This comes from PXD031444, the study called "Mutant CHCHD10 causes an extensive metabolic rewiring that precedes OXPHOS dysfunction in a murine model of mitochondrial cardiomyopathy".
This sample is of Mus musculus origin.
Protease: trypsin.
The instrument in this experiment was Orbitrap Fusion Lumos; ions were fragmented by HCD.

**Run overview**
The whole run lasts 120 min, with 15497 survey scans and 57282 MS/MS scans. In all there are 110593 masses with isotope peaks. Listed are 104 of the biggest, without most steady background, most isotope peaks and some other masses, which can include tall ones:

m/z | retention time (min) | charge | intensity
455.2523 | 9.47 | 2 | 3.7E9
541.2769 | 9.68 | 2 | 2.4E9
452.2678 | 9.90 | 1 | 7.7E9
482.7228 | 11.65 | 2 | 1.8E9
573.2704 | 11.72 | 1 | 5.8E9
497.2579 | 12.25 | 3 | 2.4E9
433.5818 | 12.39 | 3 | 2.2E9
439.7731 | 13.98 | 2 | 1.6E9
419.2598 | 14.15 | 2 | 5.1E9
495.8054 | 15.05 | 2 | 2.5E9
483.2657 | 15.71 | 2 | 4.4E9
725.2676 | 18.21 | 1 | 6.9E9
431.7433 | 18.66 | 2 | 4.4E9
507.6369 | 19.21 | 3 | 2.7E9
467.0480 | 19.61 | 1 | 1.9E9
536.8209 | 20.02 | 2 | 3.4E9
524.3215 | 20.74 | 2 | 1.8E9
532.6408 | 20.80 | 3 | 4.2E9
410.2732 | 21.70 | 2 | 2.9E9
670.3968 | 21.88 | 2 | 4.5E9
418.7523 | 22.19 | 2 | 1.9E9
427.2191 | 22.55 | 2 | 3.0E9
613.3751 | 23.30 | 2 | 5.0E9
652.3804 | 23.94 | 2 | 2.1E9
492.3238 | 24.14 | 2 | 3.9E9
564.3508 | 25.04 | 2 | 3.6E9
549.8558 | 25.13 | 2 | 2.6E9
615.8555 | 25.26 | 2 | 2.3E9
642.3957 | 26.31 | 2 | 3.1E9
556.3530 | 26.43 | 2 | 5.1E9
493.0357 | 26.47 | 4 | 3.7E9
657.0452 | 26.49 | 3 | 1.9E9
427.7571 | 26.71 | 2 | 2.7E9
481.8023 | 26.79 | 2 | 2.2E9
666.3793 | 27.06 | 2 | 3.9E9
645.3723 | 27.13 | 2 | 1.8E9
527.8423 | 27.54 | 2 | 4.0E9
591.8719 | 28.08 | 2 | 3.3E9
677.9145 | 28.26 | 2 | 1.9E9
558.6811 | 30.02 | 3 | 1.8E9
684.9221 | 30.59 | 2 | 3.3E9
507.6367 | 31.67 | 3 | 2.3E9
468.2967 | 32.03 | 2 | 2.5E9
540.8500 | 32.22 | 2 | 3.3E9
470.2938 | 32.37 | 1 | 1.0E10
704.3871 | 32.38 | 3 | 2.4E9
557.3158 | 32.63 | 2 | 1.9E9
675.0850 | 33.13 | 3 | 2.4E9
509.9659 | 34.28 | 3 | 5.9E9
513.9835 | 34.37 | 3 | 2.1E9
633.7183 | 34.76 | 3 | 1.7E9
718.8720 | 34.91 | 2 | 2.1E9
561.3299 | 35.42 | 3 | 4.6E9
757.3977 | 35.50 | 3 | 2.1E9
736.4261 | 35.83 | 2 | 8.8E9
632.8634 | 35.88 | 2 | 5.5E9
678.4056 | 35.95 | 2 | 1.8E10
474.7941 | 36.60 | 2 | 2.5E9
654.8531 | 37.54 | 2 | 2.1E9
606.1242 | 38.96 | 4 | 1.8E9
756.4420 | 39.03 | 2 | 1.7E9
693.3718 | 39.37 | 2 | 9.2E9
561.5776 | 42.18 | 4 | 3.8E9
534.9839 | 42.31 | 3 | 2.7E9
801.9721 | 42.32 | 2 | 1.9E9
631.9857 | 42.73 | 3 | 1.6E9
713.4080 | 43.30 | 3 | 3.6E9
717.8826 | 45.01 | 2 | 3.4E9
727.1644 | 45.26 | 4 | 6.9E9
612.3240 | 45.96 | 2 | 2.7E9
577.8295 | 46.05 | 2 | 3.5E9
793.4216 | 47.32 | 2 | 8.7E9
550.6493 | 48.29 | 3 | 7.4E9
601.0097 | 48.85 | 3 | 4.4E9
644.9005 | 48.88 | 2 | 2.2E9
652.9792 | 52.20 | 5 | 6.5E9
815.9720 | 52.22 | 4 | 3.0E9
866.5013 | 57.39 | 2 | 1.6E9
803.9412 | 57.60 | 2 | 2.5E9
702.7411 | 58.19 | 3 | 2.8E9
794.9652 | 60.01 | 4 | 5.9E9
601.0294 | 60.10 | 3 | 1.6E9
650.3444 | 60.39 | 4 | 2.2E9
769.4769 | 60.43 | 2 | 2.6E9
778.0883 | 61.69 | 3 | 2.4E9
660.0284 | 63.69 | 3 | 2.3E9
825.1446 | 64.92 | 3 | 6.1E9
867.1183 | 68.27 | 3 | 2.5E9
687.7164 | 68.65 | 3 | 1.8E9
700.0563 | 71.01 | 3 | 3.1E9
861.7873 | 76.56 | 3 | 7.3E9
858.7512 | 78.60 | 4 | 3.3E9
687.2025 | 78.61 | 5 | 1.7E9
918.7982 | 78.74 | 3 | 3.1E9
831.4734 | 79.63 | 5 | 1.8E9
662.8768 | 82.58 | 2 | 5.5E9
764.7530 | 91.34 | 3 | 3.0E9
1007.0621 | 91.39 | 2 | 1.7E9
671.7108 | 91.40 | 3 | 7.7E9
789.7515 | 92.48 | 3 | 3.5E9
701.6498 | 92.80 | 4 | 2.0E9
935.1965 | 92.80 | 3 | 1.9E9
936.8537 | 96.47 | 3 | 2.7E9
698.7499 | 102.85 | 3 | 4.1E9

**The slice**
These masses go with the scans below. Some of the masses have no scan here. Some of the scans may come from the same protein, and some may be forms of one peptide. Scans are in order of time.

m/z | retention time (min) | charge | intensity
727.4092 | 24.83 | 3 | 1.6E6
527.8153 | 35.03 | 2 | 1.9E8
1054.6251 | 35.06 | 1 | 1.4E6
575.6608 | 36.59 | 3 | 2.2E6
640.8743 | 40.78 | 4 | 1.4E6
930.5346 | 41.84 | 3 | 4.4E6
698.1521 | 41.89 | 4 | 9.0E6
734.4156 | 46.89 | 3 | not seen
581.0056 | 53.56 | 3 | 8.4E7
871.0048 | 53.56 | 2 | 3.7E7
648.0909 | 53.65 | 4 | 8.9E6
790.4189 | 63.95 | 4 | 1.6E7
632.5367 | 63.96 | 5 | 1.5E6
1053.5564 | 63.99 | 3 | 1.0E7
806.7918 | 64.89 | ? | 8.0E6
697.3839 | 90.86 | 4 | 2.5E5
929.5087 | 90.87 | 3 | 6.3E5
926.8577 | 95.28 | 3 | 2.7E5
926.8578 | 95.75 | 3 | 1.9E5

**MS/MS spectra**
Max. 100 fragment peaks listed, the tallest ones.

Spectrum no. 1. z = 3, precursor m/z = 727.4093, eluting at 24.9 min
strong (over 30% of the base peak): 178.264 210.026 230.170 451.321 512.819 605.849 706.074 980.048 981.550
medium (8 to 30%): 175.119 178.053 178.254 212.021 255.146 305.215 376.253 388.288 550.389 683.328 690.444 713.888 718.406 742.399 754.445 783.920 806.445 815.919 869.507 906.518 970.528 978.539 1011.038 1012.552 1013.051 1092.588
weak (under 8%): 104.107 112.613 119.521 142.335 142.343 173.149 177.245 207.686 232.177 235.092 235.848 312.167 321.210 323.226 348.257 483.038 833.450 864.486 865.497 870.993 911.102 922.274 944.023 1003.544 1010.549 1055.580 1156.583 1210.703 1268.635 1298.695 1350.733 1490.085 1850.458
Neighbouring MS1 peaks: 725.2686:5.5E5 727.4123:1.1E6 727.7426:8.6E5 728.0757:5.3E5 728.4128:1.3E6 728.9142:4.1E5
Matched peaks: y1+ +K[TMTpro] 451.321 | y2+ +V 550.389 | y4+ +GM[Oxidation] 754.445 | y6+ +TD 970.528 | y8+ +AD 1156.583 | b1+ +[TMTpro]-A 376.253 | b4++ +K[TMTpro]TN[Deamidated] 512.819 | b6+ +AD 1210.703 | b6++ 605.849 | b8++ +TD 713.888 | b9++ +G 742.399 | b10++ +M[Oxidation] 815.919 | y4-CH4SO+ 690.444 | y6-CH4SO+ 906.518 | y8-CH4SO+ 1092.588 | a1+ 348.257 | parent-CH4SO+++ 706.074 | intact tag 305.215
Hits:
- [TMTpro]-AK[TMTpro]TN[Deamidated]ADTDGM[Oxidation]VK[TMTpro]	almost certain
Protein: Dihydrolipoyl dehydrogenase, mitochondrial (Dld, O08749)

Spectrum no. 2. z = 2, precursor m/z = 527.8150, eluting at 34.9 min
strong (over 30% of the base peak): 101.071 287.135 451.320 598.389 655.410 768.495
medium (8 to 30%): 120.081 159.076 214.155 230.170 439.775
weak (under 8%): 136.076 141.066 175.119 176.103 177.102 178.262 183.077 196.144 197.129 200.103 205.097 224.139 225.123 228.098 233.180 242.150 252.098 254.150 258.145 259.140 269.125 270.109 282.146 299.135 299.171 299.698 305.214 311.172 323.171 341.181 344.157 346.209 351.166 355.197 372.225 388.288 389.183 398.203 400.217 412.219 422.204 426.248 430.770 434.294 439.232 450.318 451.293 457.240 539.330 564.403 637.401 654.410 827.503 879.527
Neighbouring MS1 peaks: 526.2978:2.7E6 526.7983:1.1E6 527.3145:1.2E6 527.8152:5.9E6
Matched peaks: y1+ +K[TMTpro] 451.320 | y2+ +F 598.389 | y3+ +G 655.410 | y4+ +L 768.495 | b2+ +SA 159.076 | b3+ +Q 287.135 | b4+ +L 400.217 | b5+ +G 457.240 | y1-NH3+ 434.294 | y3-H2O+ 637.401 | y5-NH3+ 879.527 | b2-H2O+ 141.066 | b3-H2O+ 269.125 | b3-NH3+ 270.109 | b5-H2O+ 439.232 | a3+ 259.140 | a4+ 372.225 | int. GF-CO 177.102 | int. AQ 200.103 | int. GF 205.097 | int. QL-CO 214.155 | int. QL 242.150 | int. QLG 299.171 | imm Q 101.071 | imm F 120.081 | intact tag 305.214
Hits:
- SAQLGFK[TMTpro]	almost certain
Protein: Dihydrolipoyl dehydrogenase, mitochondrial (Dld, O08749)

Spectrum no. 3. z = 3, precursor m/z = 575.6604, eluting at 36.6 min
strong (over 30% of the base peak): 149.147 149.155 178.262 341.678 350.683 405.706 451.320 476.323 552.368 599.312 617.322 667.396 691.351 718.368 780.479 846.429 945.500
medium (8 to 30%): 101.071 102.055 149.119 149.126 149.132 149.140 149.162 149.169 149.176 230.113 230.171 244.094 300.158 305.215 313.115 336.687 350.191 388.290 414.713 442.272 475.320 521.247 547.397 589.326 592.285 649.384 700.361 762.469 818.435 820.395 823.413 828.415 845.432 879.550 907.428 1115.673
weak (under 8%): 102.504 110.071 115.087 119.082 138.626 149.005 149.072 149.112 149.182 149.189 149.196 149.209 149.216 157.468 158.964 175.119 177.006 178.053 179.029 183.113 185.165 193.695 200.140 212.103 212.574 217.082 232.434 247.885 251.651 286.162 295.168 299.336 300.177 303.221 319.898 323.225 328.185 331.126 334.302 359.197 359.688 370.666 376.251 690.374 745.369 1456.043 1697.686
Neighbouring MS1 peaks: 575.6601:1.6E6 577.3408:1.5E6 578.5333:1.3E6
Matched peaks: y1+ +K[TMTpro] 451.320 | y2+ +T 552.368 | y3+ +D 667.396 | y4+ +I 780.479 | y5+ +V 879.550 | b1+ +[TMTpro]-A 376.251 | b4+ +D[Dehydrated]GS 617.322 | b5+ +T 718.368 | b6+ +Q 846.429 | b7+ +V 945.500 | y3-H2O+ 649.384 | y4-H2O+ 762.469 | b4-H2O+ 599.312 | b5-H2O+ 700.361 | b6-H2O+ 828.415 | a4+ 589.326 | a5+ 690.374 | a6+ 818.435 | int. VID 328.185 | imm Q 101.071 | intact tag 305.215
Hits:
- [TMTpro]-AD[Dehydrated]GSTQVIDTK[TMTpro]	about even
- [TMTpro]-ADGS[Dehydrated]TQVIDTK[TMTpro]	less likely
Same sequence; the site is what is uncertain.
Protein: Dihydrolipoyl dehydrogenase, mitochondrial (Dld, O08749)

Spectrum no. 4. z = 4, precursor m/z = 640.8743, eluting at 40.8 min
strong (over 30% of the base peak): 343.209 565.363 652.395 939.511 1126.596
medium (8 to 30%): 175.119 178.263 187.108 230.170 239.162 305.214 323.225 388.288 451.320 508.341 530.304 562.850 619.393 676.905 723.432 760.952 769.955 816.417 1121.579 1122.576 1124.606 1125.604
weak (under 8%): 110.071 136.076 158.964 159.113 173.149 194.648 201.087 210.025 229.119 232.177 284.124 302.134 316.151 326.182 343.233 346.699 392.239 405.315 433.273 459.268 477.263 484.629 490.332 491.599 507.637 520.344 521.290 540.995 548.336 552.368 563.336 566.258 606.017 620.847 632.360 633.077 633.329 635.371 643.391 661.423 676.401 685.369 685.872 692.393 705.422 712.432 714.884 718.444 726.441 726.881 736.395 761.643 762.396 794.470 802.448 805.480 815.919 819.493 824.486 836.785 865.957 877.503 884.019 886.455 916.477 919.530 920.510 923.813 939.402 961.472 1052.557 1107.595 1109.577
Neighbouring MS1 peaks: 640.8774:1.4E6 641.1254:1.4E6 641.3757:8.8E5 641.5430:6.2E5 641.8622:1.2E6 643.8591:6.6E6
Matched peaks: y1+ +K[TMTpro] 451.320 | y2+ +G 508.341 | y3+ +G 565.363 | y4+ +S 652.395 | y5+ +A 723.432 | y6+ +A 794.470 | b2+ +[TMTpro]-KS 520.344 | b3+ +D 635.371 | b4+ +G 692.393 | b4++ 346.699 | b5++ +K[TMTpro] 562.850 | b6++ +I 619.393 | b7++ +D 676.905 | b8++ +V 726.441 | b8+++ 484.629 | b9++ +S 769.955 | b10++ +V 819.493 | b11++ +E 884.019 | b12++ +A 919.530 | y2-H2O+ 490.332 | y3-NH3+ 548.336 | y5-H2O+ 705.422 | b9-H2O++ 760.952 | a1+ 405.315 | int. DVS-H2O 284.124 | int. DVS 302.134 | int. SVE 316.151 | int. K[TMTpro]ID 661.423 | int. DGK[TMTpro]I 718.444 | intact tag 305.214
Hits:
- [TMTpro]-KSDGK[TMTpro]IDVSVEAASGGK[TMTpro]	about even
- K[TMTpro]SDGK[TMTpro]IDVSVEAASGGK[TMTpro]	about even
Same sequence; the site is what is uncertain.
Protein: Dihydrolipoyl dehydrogenase, mitochondrial (Dld, O08749)

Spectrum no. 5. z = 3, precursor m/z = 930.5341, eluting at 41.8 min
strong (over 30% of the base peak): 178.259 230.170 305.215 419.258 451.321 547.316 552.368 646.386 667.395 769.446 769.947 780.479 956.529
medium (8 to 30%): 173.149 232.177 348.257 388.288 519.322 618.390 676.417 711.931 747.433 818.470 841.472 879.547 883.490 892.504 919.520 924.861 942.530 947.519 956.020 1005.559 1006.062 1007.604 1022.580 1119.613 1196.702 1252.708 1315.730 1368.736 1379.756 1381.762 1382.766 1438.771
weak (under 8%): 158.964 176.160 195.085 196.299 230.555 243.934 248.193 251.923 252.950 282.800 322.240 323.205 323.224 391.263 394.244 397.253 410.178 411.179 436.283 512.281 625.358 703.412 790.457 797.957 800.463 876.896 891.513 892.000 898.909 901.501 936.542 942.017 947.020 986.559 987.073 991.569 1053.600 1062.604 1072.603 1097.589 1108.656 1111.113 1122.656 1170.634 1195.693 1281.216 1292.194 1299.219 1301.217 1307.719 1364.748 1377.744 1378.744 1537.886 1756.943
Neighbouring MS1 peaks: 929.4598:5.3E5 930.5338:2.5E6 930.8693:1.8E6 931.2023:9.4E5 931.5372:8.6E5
Matched peaks: y1+ +K[TMTpro] 451.321 | y2+ +T 552.368 | y3+ +D 667.395 | y4+ +I 780.479 | y5+ +V 879.547 | y6+ +Q 1007.604 | y7+ +T 1108.656 | y8+ +S 1195.693 | y9+ +G 1252.708 | y11+ +AD 1438.771 | y13++ +TK[TMTpro] 986.559 | y15++ +TA 1072.603 | b1+ +[TMTpro]-N 419.258 | b2+ +Q 547.316 | b3+ +V 646.386 | b4+ +T 747.433 | b5+ +A 818.470 | b6+ +T 919.520 | b7++ +K[TMTpro] 676.417 | b8++ +A 711.931 | b9+ +D 1537.886 | b9++ 769.446 | b10++ +G 797.957 | b11++ +S 841.472 | b12++ +T 892.000 | b13++ +Q 956.020 | b14++ +V 1005.559 | b16++ +ID 1119.613 | b5-H2O+ 800.463 | b6-H2O+ 901.501 | b12-NH3++ 883.490 | b13-H2O++ 947.020 | b13-NH3++ 947.519 | b16-NH3++ 1111.113 | a1+ 391.263 | a2+ 519.322 | a3+ 618.390 | parent-NH3+++ 924.861 | intact tag 305.215 | b9++ isotope 769.947 | b12++ isotope 892.504 | b13++ isotope 956.529 | b14++ isotope 1006.062 | y8+ isotope 1196.702
Hits:
- [TMTpro]-NQVTATK[TMTpro]ADGSTQVIDTK[TMTpro]	almost certain
Protein: Dihydrolipoyl dehydrogenase, mitochondrial (Dld, O08749)

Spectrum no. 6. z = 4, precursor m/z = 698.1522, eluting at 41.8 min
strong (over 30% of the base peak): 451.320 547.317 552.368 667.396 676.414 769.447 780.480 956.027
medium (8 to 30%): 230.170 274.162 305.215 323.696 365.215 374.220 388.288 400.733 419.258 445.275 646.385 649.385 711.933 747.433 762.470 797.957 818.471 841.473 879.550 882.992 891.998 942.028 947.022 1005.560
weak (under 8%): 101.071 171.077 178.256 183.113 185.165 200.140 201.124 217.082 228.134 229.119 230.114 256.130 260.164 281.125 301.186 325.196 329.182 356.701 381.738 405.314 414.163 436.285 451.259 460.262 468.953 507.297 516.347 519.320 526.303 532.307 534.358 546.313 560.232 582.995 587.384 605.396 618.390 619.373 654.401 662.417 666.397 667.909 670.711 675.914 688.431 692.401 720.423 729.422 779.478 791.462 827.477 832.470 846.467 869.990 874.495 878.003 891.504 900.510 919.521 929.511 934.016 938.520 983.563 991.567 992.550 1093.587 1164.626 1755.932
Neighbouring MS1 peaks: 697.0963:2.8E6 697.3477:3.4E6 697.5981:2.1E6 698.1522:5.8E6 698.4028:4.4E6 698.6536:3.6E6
The same neutral mass as scan 5, in a different charge state and at about the same time. Recurring here: that scan's b12++, b13++, b14++, y1+, y2+, y3+, y4+ and y5+.
Matched peaks: y1+ +K[TMTpro] 451.320 | y2+ +T 552.368 | y3+ +D 667.396 | y4+ +I 780.480 | y5+ +V 879.550 | b1+ +[TMTpro]-N 419.258 | b2+ +Q 547.317 | b3+ +V 646.385 | b4+ +T 747.433 | b5+ +A 818.471 | b6+ +T 919.521 | b7++ +K[TMTpro] 676.414 | b8++ +A 711.933 | b9++ +D 769.447 | b10++ +G 797.957 | b11++ +S 841.473 | b12++ +T 891.998 | b13++ +Q 956.027 | b14++ +V 1005.560 | y2-H2O+ 534.358 | y3-H2O+ 649.385 | y3-H2O++ 325.196 | y4-H2O+ 762.470 | y4-H2O++ 381.738 | y7-NH3++ 546.313 | b4-H2O+ 729.422 | b11-H2O++ 832.470 | b12-H2O++ 882.992 | b13-H2O++ 947.022 | a2+ 519.320 | a3+ 618.390 | int. VT-H2O 183.113 | int. QV-CO 200.140 | int. VT 201.124 | int. DT 217.082 | int. QV 228.134 | int. ID 229.119 | int. TQ 230.114 | int. QVT 329.182 | int. ATK[TMTpro]-H2O 587.384 | int. ATK[TMTpro] 605.396 | int. K[TMTpro]AD 619.373 | int. TK[TMTpro]AD 720.423 | imm Q 101.071 | intact tag 305.215
Hits:
- [TMTpro]-NQVTATK[TMTpro]ADGSTQVIDTK[TMTpro]	almost certain
Protein: Dihydrolipoyl dehydrogenase, mitochondrial (Dld, O08749)

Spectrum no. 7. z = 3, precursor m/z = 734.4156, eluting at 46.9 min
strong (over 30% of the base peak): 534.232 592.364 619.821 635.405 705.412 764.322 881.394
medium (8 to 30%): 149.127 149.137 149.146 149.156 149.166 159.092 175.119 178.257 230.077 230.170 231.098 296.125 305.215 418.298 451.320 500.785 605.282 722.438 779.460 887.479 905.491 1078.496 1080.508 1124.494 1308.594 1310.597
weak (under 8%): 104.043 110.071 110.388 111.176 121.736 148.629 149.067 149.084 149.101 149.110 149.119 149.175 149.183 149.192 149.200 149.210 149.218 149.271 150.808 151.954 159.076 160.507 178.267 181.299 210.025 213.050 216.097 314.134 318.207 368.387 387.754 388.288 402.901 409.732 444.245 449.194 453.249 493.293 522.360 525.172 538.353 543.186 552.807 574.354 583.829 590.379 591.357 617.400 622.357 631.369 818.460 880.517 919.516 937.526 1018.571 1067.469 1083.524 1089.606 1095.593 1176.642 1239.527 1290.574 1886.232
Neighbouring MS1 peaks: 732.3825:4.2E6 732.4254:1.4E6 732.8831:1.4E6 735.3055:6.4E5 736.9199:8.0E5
Matched peaks: none made
Hits: none found

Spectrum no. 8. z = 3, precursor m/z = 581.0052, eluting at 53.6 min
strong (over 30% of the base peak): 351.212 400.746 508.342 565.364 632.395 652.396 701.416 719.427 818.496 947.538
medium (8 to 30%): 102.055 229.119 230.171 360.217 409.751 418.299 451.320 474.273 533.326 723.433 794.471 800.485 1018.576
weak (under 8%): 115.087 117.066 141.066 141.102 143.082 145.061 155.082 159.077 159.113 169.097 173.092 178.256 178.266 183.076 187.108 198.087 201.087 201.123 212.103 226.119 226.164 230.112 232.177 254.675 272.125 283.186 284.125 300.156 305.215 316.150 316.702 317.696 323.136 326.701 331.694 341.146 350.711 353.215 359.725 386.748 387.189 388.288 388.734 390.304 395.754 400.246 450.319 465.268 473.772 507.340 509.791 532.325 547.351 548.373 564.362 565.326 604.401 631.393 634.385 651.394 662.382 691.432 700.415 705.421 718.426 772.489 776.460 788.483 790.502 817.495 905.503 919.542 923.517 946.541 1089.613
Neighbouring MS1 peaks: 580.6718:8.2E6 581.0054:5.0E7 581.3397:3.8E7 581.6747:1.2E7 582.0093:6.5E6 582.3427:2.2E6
Matched peaks: y1+ +K[TMTpro] 451.320 | y1++ 226.164 | y2+ +G 508.342 | y2++ 254.675 | y3+ +G 565.364 | y3++ 283.186 | y4+ +S 652.396 | y4++ 326.701 | y5+ +A 723.433 | y6+ +A 794.471 | y7+ +E 923.517 | b1+ +[TMTpro]-I 418.299 | b2+ +D 533.326 | b3+ +V 632.395 | b4+ +S 719.427 | b5+ +V 818.496 | b6+ +E 947.538 | b7+ +A 1018.576 | b8+ +A 1089.613 | y3-H2O+ 547.351 | y4-H2O+ 634.385 | y4-H2O++ 317.696 | y5-H2O+ 705.421 | y5-H2O++ 353.215 | y6-H2O+ 776.460 | y6-H2O++ 388.734 | y7-H2O+ 905.503 | b4-H2O+ 701.416 | b5-H2O+ 800.485 | a1+ 390.304 | a3+ 604.401 | a4+ 691.432 | a5+ 790.502 | a6+ 919.542 | int. AA-CO 115.087 | int. SG-CO 117.066 | int. AS-H2O 141.066 | int. AA 143.082 | int. SG 145.061 | int. AS 159.077 | int. VS-CO 159.113 | int. VS-H2O 169.097 | int. EA-CO 173.092 | int. EA-H2O 183.076 | int. VS 187.108 | int. EA 201.087 | int. VE-CO 201.123 | int. AAS-H2O 212.103 | int. VE 229.119 | int. AAS 230.112 | int. EAA 272.125 | int. VEA 300.156 | int. SVE 316.150 | int. SVEA 387.189 | imm E 102.055 | intact tag 305.215
Hits:
- [TMTpro]-IDVSVEAASGGK[TMTpro]	almost certain
Protein: Dihydrolipoyl dehydrogenase, mitochondrial (Dld, O08749)

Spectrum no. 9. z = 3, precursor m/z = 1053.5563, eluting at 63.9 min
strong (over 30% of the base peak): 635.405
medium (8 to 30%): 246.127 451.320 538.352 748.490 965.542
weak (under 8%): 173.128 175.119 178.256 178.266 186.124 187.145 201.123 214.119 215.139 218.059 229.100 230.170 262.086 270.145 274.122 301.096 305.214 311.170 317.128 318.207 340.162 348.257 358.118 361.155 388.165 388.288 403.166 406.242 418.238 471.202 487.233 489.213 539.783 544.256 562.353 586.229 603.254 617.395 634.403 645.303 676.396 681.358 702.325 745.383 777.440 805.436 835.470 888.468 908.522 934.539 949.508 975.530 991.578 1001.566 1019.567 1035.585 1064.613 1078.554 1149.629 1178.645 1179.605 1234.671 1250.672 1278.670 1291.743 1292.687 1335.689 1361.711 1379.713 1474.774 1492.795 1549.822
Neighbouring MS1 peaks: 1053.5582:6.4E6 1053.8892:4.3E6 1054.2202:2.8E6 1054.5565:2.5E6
Matched peaks: y1+ +K[TMTpro] 451.320 | y2+ +S 538.352 | y3+ +P 635.405 | y3++ 318.207 | y4+ +I 748.490 | y5+ +C[Carbamidomethyl] 908.522 | y6+ +G 965.542 | y7+ +V 1064.613 | y8+ +N 1178.645 | y9+ +L 1291.743 | b2+ +TV 201.123 | b3+ +C[Carbamidomethyl] 361.155 | b6+ +IEK[TMTpro] 1035.585 | b7+ +N 1149.629 | b8+ +E 1278.670 | b9+ +T 1379.713 | b10+ +L 1492.795 | b11+ +G 1549.822 | y3-H2O+ 617.395 | b9-H2O+ 1361.711 | b9-H2O++ 681.358 | a2+ 173.128 | a8+ 1250.672 | int. NV-CO 186.124 | int. TL-CO 187.145 | int. NV 214.119 | int. TL 215.139 | int. GC[Carbamidomethyl] 218.059 | int. C[Carbamidomethyl]I-CO 246.127 | int. TC[Carbamidomethyl] 262.086 | int. C[Carbamidomethyl]I 274.122 | int. VGC[Carbamidomethyl] 317.128 | int. C[Carbamidomethyl]LN 388.165 | int. C[Carbamidomethyl]IE 403.166 | int. C[Carbamidomethyl]LNV 487.233 | int. TC[Carbamidomethyl]LN 489.213 | int. EK[TMTpro] 562.353 | int. EK[TMTpro]N 676.396 | int. K[TMTpro]NET 777.440 | int. EK[TMTpro]NE 805.436 | int. C[Carbamidomethyl]IEK[TMTpro] 835.470 | intact tag 305.214
Hits:
- TVC[Carbamidomethyl]IEK[TMTpro]NETLGGTC[Carbamidomethyl]LNVGC[Carbamidomethyl]IPSK[TMTpro]	almost certain
Protein: Dihydrolipoyl dehydrogenase, mitochondrial (Dld, O08749)

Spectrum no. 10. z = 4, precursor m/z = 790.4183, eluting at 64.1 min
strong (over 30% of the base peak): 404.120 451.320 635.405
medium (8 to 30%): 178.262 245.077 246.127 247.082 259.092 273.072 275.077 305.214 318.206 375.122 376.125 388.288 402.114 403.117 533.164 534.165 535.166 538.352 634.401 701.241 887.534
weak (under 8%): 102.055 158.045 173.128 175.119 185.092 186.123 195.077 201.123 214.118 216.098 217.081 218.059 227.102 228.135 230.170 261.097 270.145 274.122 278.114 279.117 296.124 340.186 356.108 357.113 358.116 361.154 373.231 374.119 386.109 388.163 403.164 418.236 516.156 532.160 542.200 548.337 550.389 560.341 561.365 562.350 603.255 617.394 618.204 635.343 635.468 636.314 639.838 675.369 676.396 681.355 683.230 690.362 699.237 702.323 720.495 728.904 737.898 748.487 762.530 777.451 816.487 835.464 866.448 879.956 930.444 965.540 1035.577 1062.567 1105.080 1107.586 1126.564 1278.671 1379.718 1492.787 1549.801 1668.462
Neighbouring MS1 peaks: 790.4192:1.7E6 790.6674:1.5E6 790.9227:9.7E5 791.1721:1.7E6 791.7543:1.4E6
Same neutral mass as scan 9, in a different charge state and at about the same time. Recurring here: scan 9's b9+, b10+, y1+, y2+, y3+, y3++, y4+ and y6+.
Matched peaks: y1+ +K[TMTpro] 451.320 | y2+ +S 538.352 | y3+ +P 635.405 | y3++ 318.206 | y4+ +I 748.487 | y6+ +GC[Carbamidomethyl] 965.540 | b2+ +TV 201.123 | b3+ +C[Carbamidomethyl] 361.154 | b6+ +IEK[TMTpro] 1035.577 | b8+ +NE 1278.671 | b8++ 639.838 | b9+ +T 1379.718 | b9++ 690.362 | b10+ +L 1492.787 | y3-H2O+ 617.394 | b9-H2O++ 681.355 | b10-H2O++ 737.898 | a2+ 173.128 | int. GGT 216.098 | int. LGG 228.135 | int. C[Carbamidomethyl]LN 388.163 | int. C[Carbamidomethyl]IE 403.164 | int. EK[TMTpro]N 676.396 | int. C[Carbamidomethyl]IEK[TMTpro] 835.464 | imm E 102.055 | intact tag 305.214
Hits:
- TVC[Carbamidomethyl]IEK[TMTpro]NETLGGTC[Carbamidomethyl]LNVGC[Carbamidomethyl]IPSK[TMTpro]	almost certain
Protein: Dihydrolipoyl dehydrogenase, mitochondrial (Dld, O08749)

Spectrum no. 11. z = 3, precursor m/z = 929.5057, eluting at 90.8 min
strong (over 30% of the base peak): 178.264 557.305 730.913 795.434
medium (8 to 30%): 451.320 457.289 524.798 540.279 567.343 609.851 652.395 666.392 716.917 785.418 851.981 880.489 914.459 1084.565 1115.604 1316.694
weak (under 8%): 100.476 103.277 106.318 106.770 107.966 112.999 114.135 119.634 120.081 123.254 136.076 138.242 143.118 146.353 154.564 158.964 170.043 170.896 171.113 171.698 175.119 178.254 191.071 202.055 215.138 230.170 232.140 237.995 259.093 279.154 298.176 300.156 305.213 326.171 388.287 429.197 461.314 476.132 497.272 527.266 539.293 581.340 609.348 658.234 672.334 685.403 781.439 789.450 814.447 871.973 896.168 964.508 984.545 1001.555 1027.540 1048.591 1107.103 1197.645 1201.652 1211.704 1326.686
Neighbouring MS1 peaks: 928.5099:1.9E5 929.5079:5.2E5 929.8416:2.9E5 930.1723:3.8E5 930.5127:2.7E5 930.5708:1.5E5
Matched peaks: y1+ +R 175.119 | y2+ +G 232.140 | y4+ +PK[Succinyl] 557.305 | y4++ 279.154 | y5+ +D 672.334 | y6+ +L 785.418 | y7+ +E 914.459 | y8+ +I 1027.540 | y9+ +G 1084.565 | y10+ +L 1197.645 | y11+ +E 1326.686 | b1+ +[TMTpro]-R 461.314 | b6+ 1048.591 | b6++ 524.798 | b7++ +L 581.340 | b8++ +G 609.851 | b9++ +L 666.392 | b10++ +E 730.913 | b11++ +E 795.434 | b12++ +L 851.981 | b13++ +G 880.489 | b15++ +IE 1001.555 | b17++ +LD 1115.604 | y4-H2O+ 539.293 | y4-NH3+ 540.279 | b4-NH3+ 789.450 | b8-NH3+ 1201.652 | b13-NH3++ 871.973 | b17-NH3++ 1107.103 | int. LG-CO 143.118 | int. LG 171.113 | int. EE 259.093 | int. PK[Succinyl]-CO 298.176 | int. GLE 300.156 | int. PK[Succinyl] 326.171 | int. GLEE 429.197 | imm F 120.081 | intact tag 305.213
Hits:
- [TMTpro]-RPFTQNLGLEELGIELDPK[Succinyl]GR	highly likely
Protein: Dihydrolipoyl dehydrogenase, mitochondrial (Dld, O08749)

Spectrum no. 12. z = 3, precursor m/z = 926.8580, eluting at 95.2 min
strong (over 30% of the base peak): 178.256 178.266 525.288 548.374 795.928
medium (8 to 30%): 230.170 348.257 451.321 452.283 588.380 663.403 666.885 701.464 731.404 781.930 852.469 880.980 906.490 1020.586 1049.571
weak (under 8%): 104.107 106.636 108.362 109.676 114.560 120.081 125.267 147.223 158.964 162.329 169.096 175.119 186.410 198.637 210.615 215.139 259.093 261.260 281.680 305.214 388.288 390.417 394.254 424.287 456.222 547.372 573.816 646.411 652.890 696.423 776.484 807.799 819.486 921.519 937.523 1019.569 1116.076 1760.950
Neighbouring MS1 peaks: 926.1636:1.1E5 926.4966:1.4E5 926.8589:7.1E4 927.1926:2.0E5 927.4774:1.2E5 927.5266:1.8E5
Matched peaks: y1+ +K[TMTpro] 451.321 | y2+ +P 548.374 | y3+ +D 663.403 | y4+ +L 776.484 | b6+ 1049.571 | b6++ 525.288 | b9++ +LGL 666.885 | b10++ +E 731.404 | b11++ +E 795.928 | b12++ +L 852.469 | b13+ +G 1760.950 | b13++ 880.980 | b14++ +I 937.523 | int. EE 259.093 | imm F 120.081 | intact tag 305.214
Hits:
- [TMTpro]-RPFTQN[Deamidated]LGLEELGIELDPK[TMTpro]	highly likely
- [TMTpro]-RPFTQ[Deamidated]NLGLEELGIELDPK[TMTpro]	less likely
Same sequence; the site is what is uncertain.
Protein: Dihydrolipoyl dehydrogenase, mitochondrial (Dld, O08749)

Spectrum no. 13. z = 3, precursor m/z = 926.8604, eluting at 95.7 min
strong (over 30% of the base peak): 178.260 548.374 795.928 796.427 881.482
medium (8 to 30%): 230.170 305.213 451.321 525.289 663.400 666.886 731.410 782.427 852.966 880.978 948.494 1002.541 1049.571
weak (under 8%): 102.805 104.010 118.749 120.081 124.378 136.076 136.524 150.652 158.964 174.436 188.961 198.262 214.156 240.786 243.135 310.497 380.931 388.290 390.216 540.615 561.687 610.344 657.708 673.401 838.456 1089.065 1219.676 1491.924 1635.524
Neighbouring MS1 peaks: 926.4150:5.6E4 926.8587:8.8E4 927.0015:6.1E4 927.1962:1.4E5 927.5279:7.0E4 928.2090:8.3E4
The same precursor as scan 12. Recurring here: scan 12's b6++, b9++, b10++, b11++, b13++, y1+, y2+ and y3+.
Matched peaks: y1+ +K[TMTpro] 451.321 | y2+ +P 548.374 | y3+ +D 663.400 | b6+ 1049.571 | b6++ 525.289 | b8+ +LG 1219.676 | b8++ 610.344 | b9++ +L 666.886 | b10++ +E 731.410 | b11++ +E 795.928 | b13++ +LG 880.978 | int. LE 243.135 | imm F 120.081 | intact tag 305.213 | b11++ isotope 796.427 | b13++ isotope 881.482
Hits:
- [TMTpro]-RPFTQN[Deamidated]LGLEELGIELDPK[TMTpro]	highly likely
- [TMTpro]-RPFTQ[Deamidated]NLGLEELGIELDPK[TMTpro]	less likely
Same sequence; the site is what is uncertain.
Protein: Dihydrolipoyl dehydrogenase, mitochondrial (Dld, O08749)

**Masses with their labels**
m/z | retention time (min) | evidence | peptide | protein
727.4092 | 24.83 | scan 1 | [TMTpro]-AK[TMTpro]TN[Deamidated]ADTDGM[Oxidation]VK[TMTpro] | Dld
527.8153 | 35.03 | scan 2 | SAQLGFK[TMTpro] | Dld
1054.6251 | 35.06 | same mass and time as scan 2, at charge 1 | SAQLGFK[TMTpro] | Dld
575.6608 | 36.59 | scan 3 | [TMTpro]-AD[Dehydrated]GSTQVIDTK[TMTpro] (site uncertain) | Dld
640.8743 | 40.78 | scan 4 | [TMTpro]-KSDGK[TMTpro]IDVSVEAASGGK[TMTpro] (site uncertain) | Dld
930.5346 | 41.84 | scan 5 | [TMTpro]-NQVTATK[TMTpro]ADGSTQVIDTK[TMTpro] | Dld
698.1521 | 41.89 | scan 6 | [TMTpro]-NQVTATK[TMTpro]ADGSTQVIDTK[TMTpro] | Dld
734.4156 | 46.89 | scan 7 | no label | -
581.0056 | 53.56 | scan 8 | [TMTpro]-IDVSVEAASGGK[TMTpro] | Dld
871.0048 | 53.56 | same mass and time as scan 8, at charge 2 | [TMTpro]-IDVSVEAASGGK[TMTpro] | Dld
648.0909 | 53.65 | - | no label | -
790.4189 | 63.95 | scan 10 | TVC[Carbamidomethyl]IEK[TMTpro]NETLGGTC[Carbamidomethyl]LNVGC[Carbamidomethyl]IPSK[TMTpro] | Dld
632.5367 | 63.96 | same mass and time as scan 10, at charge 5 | TVC[Carbamidomethyl]IEK[TMTpro]NETLGGTC[Carbamidomethyl]LNVGC[Carbamidomethyl]IPSK[TMTpro] | Dld
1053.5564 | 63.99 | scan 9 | TVC[Carbamidomethyl]IEK[TMTpro]NETLGGTC[Carbamidomethyl]LNVGC[Carbamidomethyl]IPSK[TMTpro] | Dld
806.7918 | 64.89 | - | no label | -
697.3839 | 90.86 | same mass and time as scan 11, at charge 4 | [TMTpro]-RPFTQNLGLEELGIELDPK[Succinyl]GR | Dld
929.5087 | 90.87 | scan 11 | [TMTpro]-RPFTQNLGLEELGIELDPK[Succinyl]GR | Dld
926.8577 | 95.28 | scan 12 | [TMTpro]-RPFTQN[Deamidated]LGLEELGIELDPK[TMTpro] (site uncertain) | Dld
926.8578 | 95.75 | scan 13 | [TMTpro]-RPFTQN[Deamidated]LGLEELGIELDPK[TMTpro] (site uncertain) | Dld

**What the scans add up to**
- Scans 1, 2, 3, 4, 5, 6, 8, 9, 10, 11, 12 and 13: 9 peptides of Dihydrolipoyl dehydrogenase, mitochondrial (Dld, O08749). These scans cover residues 60-89, 160-177, 284-300, 316-336 and 429-440 of its 509 residues.